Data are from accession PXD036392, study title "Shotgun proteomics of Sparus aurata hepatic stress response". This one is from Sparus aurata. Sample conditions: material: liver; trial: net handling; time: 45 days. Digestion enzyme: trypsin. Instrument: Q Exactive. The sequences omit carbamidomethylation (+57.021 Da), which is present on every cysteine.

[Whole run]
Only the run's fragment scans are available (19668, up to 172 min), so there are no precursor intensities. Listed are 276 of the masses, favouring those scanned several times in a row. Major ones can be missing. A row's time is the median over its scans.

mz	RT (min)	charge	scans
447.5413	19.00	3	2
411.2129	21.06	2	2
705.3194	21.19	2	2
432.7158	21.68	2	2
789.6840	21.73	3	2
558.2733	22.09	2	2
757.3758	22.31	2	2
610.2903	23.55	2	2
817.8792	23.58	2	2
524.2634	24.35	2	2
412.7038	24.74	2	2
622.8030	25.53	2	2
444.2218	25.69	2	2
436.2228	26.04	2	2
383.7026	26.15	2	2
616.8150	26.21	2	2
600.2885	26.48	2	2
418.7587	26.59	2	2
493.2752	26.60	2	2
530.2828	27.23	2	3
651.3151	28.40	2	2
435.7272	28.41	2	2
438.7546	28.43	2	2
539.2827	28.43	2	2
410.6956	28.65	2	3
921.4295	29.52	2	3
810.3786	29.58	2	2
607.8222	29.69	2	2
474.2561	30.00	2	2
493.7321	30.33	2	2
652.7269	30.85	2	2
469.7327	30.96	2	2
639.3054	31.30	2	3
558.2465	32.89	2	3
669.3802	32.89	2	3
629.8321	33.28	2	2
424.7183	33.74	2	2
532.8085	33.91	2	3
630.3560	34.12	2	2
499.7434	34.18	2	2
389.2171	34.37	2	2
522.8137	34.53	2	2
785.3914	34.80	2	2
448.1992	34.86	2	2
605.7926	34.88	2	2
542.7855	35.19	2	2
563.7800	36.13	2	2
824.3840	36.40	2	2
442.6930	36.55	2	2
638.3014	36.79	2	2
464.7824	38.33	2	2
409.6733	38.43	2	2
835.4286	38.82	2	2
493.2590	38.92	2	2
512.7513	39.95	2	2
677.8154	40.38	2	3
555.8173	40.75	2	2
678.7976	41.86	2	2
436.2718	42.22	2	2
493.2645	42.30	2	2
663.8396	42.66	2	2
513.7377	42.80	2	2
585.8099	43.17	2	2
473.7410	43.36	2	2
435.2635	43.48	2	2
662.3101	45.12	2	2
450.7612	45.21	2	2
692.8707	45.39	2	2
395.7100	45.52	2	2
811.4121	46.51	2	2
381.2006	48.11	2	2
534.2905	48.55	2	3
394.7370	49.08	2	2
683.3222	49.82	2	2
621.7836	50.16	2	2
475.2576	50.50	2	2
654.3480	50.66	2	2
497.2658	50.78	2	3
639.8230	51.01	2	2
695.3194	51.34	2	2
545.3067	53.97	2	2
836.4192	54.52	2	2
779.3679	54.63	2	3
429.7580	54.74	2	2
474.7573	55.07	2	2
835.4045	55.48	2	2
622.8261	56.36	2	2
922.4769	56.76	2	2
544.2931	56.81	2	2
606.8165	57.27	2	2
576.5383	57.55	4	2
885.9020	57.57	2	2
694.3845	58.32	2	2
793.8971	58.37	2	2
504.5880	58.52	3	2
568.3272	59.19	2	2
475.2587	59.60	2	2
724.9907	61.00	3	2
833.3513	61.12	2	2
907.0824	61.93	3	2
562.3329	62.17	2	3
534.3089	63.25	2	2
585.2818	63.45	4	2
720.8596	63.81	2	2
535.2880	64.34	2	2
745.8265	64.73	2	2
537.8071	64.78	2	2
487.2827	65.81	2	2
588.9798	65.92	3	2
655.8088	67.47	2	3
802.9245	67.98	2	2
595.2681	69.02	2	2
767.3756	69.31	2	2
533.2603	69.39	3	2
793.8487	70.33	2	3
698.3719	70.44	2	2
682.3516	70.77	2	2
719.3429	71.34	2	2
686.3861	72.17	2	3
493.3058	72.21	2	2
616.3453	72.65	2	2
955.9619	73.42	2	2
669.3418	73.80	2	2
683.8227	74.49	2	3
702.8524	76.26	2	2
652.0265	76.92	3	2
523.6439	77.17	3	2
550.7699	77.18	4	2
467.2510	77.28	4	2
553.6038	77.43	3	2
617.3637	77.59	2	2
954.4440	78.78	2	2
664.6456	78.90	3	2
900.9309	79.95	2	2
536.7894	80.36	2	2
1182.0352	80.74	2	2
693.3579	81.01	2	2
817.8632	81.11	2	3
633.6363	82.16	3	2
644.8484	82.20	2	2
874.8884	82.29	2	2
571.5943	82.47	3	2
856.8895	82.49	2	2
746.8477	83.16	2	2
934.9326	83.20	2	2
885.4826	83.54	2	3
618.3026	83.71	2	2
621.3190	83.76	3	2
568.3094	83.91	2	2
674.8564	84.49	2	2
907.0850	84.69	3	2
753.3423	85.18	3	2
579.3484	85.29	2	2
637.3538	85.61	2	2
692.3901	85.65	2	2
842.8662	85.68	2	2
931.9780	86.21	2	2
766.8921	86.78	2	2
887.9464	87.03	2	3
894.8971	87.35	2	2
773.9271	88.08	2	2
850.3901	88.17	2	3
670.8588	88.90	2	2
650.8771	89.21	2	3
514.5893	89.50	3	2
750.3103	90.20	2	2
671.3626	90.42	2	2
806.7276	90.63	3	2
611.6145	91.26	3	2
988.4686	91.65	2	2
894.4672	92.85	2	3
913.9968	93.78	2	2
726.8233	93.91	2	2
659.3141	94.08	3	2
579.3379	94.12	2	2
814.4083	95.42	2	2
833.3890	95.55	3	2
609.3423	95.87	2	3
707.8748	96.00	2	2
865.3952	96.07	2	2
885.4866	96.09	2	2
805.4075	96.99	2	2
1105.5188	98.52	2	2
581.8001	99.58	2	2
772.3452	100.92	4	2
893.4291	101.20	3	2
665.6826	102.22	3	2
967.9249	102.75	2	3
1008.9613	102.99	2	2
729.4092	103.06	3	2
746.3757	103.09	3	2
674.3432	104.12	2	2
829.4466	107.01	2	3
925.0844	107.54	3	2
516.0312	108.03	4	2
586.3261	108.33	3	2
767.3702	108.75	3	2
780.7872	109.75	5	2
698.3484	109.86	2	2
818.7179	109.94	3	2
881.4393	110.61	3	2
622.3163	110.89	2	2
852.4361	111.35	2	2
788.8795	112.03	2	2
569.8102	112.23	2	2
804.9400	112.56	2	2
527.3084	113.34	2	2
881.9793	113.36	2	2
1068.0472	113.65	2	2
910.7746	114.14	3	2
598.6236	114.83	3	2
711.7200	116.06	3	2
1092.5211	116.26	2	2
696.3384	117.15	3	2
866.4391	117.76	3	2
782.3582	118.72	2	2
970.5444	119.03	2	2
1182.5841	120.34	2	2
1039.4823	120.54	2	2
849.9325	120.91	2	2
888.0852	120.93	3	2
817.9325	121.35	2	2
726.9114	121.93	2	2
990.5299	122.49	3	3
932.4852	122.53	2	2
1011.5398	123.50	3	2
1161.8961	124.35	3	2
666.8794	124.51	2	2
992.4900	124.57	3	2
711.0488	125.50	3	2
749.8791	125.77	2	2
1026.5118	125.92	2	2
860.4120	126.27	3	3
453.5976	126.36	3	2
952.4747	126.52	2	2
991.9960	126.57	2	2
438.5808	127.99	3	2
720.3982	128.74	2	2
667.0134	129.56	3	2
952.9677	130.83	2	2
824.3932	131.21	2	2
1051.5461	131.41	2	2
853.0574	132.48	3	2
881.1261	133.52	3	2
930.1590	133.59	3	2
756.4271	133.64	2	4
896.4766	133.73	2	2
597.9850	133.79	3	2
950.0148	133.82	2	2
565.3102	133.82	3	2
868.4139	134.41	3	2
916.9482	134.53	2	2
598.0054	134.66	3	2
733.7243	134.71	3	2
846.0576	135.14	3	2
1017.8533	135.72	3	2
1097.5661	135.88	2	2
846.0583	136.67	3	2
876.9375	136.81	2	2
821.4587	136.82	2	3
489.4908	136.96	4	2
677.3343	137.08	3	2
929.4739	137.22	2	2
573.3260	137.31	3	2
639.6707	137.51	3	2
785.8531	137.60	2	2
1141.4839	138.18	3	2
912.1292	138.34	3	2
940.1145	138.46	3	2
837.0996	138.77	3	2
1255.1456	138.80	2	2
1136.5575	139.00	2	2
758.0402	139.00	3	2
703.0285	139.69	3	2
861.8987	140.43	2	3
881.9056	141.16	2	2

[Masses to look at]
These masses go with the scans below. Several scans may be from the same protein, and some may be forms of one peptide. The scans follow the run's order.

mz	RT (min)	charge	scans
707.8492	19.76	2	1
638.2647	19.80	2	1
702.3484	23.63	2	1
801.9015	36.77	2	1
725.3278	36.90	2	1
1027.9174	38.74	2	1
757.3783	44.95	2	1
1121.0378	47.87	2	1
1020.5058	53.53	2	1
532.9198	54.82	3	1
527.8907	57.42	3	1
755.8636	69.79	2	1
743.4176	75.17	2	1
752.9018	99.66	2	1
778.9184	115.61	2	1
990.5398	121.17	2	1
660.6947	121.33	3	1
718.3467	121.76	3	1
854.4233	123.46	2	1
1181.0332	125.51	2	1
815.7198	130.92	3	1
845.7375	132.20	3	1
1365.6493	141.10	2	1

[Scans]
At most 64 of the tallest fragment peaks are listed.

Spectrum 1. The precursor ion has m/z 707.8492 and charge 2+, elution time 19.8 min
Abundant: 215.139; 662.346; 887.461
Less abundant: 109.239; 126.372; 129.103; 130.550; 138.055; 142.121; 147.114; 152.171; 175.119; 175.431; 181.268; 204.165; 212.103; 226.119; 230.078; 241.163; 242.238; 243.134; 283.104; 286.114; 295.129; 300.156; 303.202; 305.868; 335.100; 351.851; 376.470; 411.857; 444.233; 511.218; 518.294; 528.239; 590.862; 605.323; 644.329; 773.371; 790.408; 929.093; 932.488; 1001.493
Suggested sequence: LEGNNPQGSSQGVK - confident
Marked peaks:
- 147.114: y1
- 303.202: y3
- 518.294: y5
- 605.323: y6
- 662.346: y7
- 790.408: y8
- 887.461: y9
- 444.233: y9(2+)
- 1001.493: y10
- 243.134: b2
- 300.156: b3
- 528.239: b5
- 129.103: y1-H2O
- 644.329: y7-H2O
- 773.371: y8-NH3
- 511.218: b5-NH3
- 215.139: a2
- 212.103: internal NP
- 226.119: internal PQ
- 286.114: internal GNN

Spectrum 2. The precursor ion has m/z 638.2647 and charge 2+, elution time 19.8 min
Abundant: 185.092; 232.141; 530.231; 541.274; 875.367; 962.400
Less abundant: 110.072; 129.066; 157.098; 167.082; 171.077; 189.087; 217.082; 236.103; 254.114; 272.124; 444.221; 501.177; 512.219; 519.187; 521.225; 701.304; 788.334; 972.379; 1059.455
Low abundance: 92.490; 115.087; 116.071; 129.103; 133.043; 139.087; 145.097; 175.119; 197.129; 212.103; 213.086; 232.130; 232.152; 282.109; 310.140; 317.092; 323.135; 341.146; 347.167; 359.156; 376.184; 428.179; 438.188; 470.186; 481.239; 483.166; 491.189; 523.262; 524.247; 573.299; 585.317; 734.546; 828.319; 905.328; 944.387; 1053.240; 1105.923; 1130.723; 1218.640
Suggested sequence: TDPSSSCPPDGR - confident
Marked peaks:
- 175.119: y1
- 232.141: y2
- 347.167: y3
- 444.221: y4
- 541.274: y5
- 701.304: y6
- 788.334: y7
- 875.367: y8
- 438.188: y8(2+)
- 962.400: y9
- 1059.455: y10
- 530.231: y10(2+)
- 217.082: b2
- 523.262: y5-H2O
- 524.247: y5-NH3
- 944.387: y9-H2O
- 521.225: y10-H2O(2+)
- 470.186: b5-H2O
- 189.087: a2
- 157.098: internal PS-CO
- 167.082: internal PS-H2O
- 185.092: internal PS
- 213.086: internal DP
- 254.114: internal PSS-H2O
- 272.124: internal PSS
- 310.140: internal PPD
- 359.156: internal PSSS
- 519.187: internal PSSSC
- 133.043: imm. C(cam)

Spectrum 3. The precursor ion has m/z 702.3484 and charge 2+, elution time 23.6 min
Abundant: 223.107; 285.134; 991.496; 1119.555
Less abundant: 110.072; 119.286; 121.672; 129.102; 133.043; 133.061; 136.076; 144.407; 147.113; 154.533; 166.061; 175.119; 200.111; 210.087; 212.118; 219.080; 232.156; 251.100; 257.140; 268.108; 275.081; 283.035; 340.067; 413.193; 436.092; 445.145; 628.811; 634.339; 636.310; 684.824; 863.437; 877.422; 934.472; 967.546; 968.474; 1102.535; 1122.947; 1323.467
Suggested sequence: FHQGAGAVTCTVR - confident
Marked peaks:
- 175.119: y1
- 636.310: y5
- 863.437: y8
- 934.472: y9
- 991.496: y10
- 1119.555: y11
- 628.811: y12(2+)
- 285.134: b2
- 413.193: b3
- 1102.535: y11-NH3
- 257.140: a2
- 110.072: imm. H
- 133.043: imm. C(cam)

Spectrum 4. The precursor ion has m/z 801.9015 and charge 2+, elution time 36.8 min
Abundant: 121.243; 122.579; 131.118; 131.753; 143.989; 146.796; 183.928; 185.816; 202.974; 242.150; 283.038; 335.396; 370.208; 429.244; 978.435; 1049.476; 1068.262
Suggested sequence: LQQLAASNSEDAVEK - fairly confident
Marked peaks:
- 978.435: y9
- 1049.476: y10
- 242.150: b2
- 370.208: b3

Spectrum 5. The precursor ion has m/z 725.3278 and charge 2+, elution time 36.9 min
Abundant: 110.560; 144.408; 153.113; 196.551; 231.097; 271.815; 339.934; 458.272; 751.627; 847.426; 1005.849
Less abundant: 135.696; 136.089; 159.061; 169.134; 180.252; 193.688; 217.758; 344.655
Suggested sequence: TEENEPYEPSVR - fairly confident
Marked peaks:
- 458.272: y4
- 847.426: y7
- 231.097: b2

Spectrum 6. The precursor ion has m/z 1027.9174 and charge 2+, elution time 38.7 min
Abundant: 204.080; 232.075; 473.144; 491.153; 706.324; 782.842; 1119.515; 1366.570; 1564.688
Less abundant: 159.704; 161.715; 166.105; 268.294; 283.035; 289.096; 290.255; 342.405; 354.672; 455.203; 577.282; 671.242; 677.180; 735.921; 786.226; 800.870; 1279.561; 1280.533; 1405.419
Suggested sequence: CAGSDPTSCGQEVEEAETK - fairly confident
Marked peaks:
- 577.282: y5
- 706.324: y6
- 1119.515: y10
- 1366.570: y12
- 1564.688: y14
- 782.842: y14(2+)
- 232.075: b2
- 289.096: b3
- 491.153: b5
- 473.144: b5-H2O
- 671.242: b7-H2O
- 204.080: a2

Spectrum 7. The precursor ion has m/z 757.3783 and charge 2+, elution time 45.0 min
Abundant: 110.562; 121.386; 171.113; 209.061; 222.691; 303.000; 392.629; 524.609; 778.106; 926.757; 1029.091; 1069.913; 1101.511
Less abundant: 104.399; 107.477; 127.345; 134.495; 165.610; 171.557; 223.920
Suggested sequence: VALEPESEGVQAER - tentative
Marked peaks:
- 1101.511: y10
- 171.113: b2

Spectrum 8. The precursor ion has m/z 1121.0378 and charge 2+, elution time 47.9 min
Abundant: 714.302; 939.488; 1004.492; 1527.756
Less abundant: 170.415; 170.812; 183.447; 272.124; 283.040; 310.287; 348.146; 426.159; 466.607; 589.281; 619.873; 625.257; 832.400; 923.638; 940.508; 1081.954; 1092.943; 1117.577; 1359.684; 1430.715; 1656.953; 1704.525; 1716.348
Suggested sequence: no reliable match

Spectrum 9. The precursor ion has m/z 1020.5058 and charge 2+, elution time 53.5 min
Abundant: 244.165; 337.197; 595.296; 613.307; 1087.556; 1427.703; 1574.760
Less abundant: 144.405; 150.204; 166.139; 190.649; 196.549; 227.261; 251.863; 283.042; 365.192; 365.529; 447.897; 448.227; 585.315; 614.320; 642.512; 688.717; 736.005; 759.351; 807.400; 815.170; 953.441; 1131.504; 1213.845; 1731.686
Suggested sequence: VGAHTFPNEPTLQSTDTPK - fairly confident
Marked peaks:
- 244.165: y2
- 1087.556: y10
- 1427.703: y13
- 1574.760: y14
- 365.192: b4
- 613.307: b6
- 953.441: b9
- 759.351: y7-NH3
- 448.227: b5-H2O
- 595.296: b6-H2O
- 337.197: a4
- 585.315: a6

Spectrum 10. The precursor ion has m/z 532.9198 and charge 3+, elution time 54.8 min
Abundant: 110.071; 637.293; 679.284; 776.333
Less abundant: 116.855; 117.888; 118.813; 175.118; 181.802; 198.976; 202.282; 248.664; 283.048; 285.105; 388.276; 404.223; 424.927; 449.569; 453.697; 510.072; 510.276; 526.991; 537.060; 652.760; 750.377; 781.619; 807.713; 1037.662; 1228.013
Suggested sequence: HVDIGDLAPCDTQR - fairly confident
Marked peaks:
- 175.118: y1
- 404.223: y3
- 679.284: y5
- 776.333: y6
- 637.293: b6
- 750.377: b7
- 110.071: imm. H

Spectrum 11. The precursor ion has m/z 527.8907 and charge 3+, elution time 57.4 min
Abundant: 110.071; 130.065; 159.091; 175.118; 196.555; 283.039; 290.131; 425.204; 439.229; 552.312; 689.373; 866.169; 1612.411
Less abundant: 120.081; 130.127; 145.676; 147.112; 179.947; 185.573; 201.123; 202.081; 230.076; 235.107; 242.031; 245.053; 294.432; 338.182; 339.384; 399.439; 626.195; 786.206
Suggested sequence: MWNDADCHLTYR - confident
Marked peaks:
- 175.118: y1
- 338.182: y2
- 439.229: y3
- 552.312: y4
- 689.373: y5
- 425.204: y6(2+)
- 290.131: a2
- 202.081: internal ND-CO
- 230.076: internal ND
- 110.071: imm. H
- 159.091: imm. W

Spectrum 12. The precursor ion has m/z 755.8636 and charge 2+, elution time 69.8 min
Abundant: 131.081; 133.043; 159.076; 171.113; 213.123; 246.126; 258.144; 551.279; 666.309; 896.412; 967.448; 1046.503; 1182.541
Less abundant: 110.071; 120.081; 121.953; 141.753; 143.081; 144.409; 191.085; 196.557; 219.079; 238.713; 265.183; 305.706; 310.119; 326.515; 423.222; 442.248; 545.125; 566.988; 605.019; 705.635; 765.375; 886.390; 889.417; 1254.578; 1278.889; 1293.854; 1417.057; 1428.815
Suggested sequence: SAVANTAMVDQFEK - confident
Marked peaks:
- 423.222: y3
- 551.279: y4
- 666.309: y5
- 765.375: y6
- 896.412: y7
- 967.448: y8
- 1182.541: y10
- 159.076: b2
- 258.144: b3
- 131.081: a2
- 171.113: internal AV
- 120.081: imm. F

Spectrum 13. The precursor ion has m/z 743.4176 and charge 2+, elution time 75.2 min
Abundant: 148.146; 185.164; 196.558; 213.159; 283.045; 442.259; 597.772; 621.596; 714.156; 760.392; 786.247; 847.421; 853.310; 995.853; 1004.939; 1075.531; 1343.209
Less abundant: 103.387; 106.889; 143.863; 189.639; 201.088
Suggested sequence: LVVVDISPAQTSTR - fairly confident
Marked peaks:
- 760.392: y7
- 847.421: y8
- 1075.531: y10
- 213.159: b2
- 185.164: a2

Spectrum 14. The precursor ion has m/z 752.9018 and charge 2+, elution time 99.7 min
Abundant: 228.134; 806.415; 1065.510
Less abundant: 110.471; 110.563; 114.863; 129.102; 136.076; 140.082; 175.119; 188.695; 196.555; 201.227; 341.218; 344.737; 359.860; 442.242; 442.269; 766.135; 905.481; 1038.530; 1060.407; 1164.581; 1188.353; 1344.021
Suggested sequence: LNIVCVPTSFQAR - confident
Marked peaks:
- 175.119: y1
- 806.415: y7
- 905.481: y8
- 1065.510: y9
- 1164.581: y10
- 228.134: b2
- 341.218: b3

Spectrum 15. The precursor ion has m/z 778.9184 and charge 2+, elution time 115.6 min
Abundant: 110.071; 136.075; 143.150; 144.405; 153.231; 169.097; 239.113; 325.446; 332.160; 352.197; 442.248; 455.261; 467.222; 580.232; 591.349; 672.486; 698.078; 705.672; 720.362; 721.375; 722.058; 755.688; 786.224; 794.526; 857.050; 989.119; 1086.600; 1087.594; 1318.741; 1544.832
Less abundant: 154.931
Suggested sequence: THLDLSGELPSFLK - fairly confident
Marked peaks:
- 591.349: y5
- 239.113: b2
- 352.197: b3
- 467.222: b4
- 332.160: internal PSF
- 110.071: imm. H

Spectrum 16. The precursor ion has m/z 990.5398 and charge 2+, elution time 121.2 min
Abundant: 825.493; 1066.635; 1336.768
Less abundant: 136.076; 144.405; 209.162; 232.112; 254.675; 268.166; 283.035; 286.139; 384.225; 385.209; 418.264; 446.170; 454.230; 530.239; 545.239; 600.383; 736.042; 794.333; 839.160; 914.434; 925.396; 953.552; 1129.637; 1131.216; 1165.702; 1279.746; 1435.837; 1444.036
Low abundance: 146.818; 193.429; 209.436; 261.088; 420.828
Suggested sequence: LGDVCVGNVLQPGAGALLAR - confident
Marked peaks:
- 600.383: y6
- 825.493: y9
- 953.552: y10
- 1066.635: y11
- 1165.702: y12
- 1279.746: y13
- 1336.768: y14
- 1435.837: y15
- 286.139: b3
- 385.209: b4
- 545.239: b5
- 914.434: b9
- 384.225: internal GNVL

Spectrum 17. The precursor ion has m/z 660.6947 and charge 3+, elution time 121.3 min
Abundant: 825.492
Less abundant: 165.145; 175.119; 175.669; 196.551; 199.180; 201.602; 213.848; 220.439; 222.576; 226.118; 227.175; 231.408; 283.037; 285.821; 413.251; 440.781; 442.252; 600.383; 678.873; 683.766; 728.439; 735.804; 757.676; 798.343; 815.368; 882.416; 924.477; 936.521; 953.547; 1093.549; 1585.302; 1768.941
The same neutral mass as scan 16, at another charge and at about the same time. Shared peaks include scan 16's y6, y9 and y10.
Suggested sequence: LGDVCVGNVLQPGAGALLAR - fairly confident
Marked peaks:
- 175.119: y1
- 600.383: y6
- 728.439: y8
- 825.492: y9
- 413.251: y9(2+)
- 953.547: y10
- 815.368: b8
- 936.521: y10-NH3
- 798.343: b8-NH3
- 199.180: internal LL-CO
- 226.118: internal QP
- 227.175: internal LL

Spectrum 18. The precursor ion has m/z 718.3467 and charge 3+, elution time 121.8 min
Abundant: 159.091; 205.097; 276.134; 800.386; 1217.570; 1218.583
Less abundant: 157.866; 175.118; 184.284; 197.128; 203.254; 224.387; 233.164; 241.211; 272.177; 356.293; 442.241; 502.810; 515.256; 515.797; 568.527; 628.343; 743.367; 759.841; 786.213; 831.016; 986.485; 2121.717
Suggested sequence: FGAVFLWDSGSSVGDLSGHSK - fairly confident
Marked peaks:
- 515.256: y5
- 628.343: y6
- 743.367: y7
- 800.386: y8
- 986.485: y10
- 1217.570: y13
- 759.841: y15(2+)
- 205.097: b2
- 276.134: b3
- 159.091: imm. W
- 1218.583: y13 13C

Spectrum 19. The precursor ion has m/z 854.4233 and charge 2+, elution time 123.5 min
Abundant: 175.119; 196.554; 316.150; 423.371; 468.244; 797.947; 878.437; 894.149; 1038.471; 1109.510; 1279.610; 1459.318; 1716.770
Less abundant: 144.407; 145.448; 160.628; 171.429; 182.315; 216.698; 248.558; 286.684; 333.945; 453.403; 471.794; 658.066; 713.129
Suggested sequence: SIDLGLACGVESMSLR - fairly confident
Marked peaks:
- 175.119: y1
- 878.437: y8
- 1038.471: y9
- 1109.510: y10
- 1279.610: y12
- 316.150: b3
- 468.244: b5-H2O

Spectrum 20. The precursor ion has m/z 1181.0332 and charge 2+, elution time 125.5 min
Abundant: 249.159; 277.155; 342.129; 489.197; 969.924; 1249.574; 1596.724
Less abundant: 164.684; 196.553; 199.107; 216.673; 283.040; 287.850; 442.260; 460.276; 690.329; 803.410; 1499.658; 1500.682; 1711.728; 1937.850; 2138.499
Suggested sequence: YLFPEDPSYSNNMIDDEALK - fairly confident
Marked peaks:
- 460.276: y4
- 690.329: y6
- 803.410: y7
- 1249.574: y11
- 1499.658: y13
- 1596.724: y14
- 1711.728: y15
- 1937.850: y17
- 277.155: b2
- 442.260: y4-H2O
- 249.159: a2
- 342.129: internal PED
- 489.197: internal FPED

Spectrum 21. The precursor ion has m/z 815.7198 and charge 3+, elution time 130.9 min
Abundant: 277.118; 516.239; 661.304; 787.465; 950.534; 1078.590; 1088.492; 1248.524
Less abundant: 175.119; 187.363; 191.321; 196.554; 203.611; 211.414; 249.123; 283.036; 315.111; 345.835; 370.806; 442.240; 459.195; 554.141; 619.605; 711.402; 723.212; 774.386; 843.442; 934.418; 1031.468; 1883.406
Suggested sequence: ILGDVGGVVMANACGPCIGQWDR - fairly confident
Marked peaks:
- 175.119: y1
- 661.304: y5
- 774.386: y6
- 934.418: y7
- 1031.468: y8
- 516.239: y8(2+)
- 1088.492: y9
- 1248.524: y10
- 711.402: b8
- 459.195: y3-NH3
- 315.111: internal CGP

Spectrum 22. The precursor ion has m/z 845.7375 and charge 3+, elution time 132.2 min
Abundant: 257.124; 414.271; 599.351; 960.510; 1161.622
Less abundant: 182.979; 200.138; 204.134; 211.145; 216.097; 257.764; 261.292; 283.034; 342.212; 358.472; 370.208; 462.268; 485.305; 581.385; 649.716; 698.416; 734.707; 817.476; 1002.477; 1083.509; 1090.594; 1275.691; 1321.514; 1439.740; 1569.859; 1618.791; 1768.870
Suggested sequence: AANLYSCHPDADFLDFVNAPIGK - fairly confident
Marked peaks:
- 204.134: y2
- 414.271: y4
- 485.305: y5
- 599.351: y6
- 698.416: y7
- 960.510: y9
- 1618.791: y15
- 1083.509: y19(2+)
- 257.124: b3
- 370.208: b4
- 342.212: a4
- 211.145: internal PI

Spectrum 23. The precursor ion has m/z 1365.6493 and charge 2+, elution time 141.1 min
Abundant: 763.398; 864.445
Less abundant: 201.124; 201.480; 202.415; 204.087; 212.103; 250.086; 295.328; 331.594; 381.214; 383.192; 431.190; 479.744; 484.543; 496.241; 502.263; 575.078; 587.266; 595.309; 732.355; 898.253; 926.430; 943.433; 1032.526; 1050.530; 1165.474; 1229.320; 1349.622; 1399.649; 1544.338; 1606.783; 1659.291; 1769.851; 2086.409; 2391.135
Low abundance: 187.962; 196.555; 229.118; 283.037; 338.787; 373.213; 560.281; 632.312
Suggested sequence: DLEQTSSSLYSQNNIWTPAVDFSK - fairly confident
Marked peaks:
- 381.214: y3
- 496.241: y4
- 595.309: y5
- 763.398: y7
- 864.445: y8
- 1050.530: y9
- 1606.783: y14
- 1769.851: y15
- 229.118: b2
- 587.266: b5
- 943.433: b9-H2O
- 201.124: a2
- 383.192: internal PAVD

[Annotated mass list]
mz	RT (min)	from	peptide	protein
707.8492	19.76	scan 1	LEGNNPQGSSQGVK	RAB8A
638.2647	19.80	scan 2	TDPSSSCPPDGR	BTD
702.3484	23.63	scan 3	FHQGAGAVTCTVR	ADHFE1
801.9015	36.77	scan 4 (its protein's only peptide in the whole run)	LQQLAASNSEDAVEK	Zgc:112496 (A0A671WIQ7) (rests on one peptide)
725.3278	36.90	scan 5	TEENEPYEPSVR	Alpha-2-macroglobulin-like (A0A671ULM8)
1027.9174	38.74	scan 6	CAGSDPTSCGQEVEEAETK	BTD
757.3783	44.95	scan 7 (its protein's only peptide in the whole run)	VALEPESEGVQAER (uncertain)	ANKRD44, if the peptide is right (rests on one peptide)
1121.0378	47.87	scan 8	unknown	-
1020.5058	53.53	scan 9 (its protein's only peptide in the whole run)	VGAHTFPNEPTLQSTDTPK	ATP8 (rests on one peptide)
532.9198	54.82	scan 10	HVDIGDLAPCDTQR	ugl
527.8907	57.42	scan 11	MWNDADCHLTYR	Asialoglycoprotein receptor-like 1 (A0A671X8R6)
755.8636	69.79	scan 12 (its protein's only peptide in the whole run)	SAVANTAMVDQFEK	ATP5PD (rests on one peptide)
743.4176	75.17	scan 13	LVVVDISPAQTSTR	ABHD11
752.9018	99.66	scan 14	LNIVCVPTSFQAR	RPIA
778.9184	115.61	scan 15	THLDLSGELPSFLK	ugl
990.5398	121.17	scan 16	LGDVCVGNVLQPGAGALLAR	ACAA1
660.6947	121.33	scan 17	LGDVCVGNVLQPGAGALLAR	ACAA1
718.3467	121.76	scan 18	FGAVFLWDSGSSVGDLSGHSK	WDR1
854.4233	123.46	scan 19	SIDLGLACGVESMSLR	ACAA1
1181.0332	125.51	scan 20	YLFPEDPSYSNNMIDDEALK	PRKAA1
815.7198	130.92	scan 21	ILGDVGGVVMANACGPCIGQWDR	ACO2
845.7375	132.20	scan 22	AANLYSCHPDADFLDFVNAPIGK	ADHFE1
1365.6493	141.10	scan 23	DLEQTSSSLYSQNNIWTPAVDFSK	AOC3

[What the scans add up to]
- Scans 2 and 6: 2 peptides of Biotinidase (BTD, A0A671TH32). These scans cover residues 98-109 and 377-395 of its 460 residues.
- Scans 3 and 22: 2 peptides of Hydroxyacid-oxoacid transhydrogenase, mitochondrial (ADHFE1, A0A671TVC4). These scans cover residues 61-73 and 180-202 of its 499 residues.
- Scans 10 and 15: 2 peptides of malate synthase (ugl, A0A671VCU3). These scans cover residues 90-103 and 127-140 of its 587 residues.
- Scans 16, 17 and 19: 2 peptides of Acetyl-CoA acyltransferase 1 (ACAA1, A0A671VMM4). These scans cover residues 81-100 and 139-154 of its 422 residues.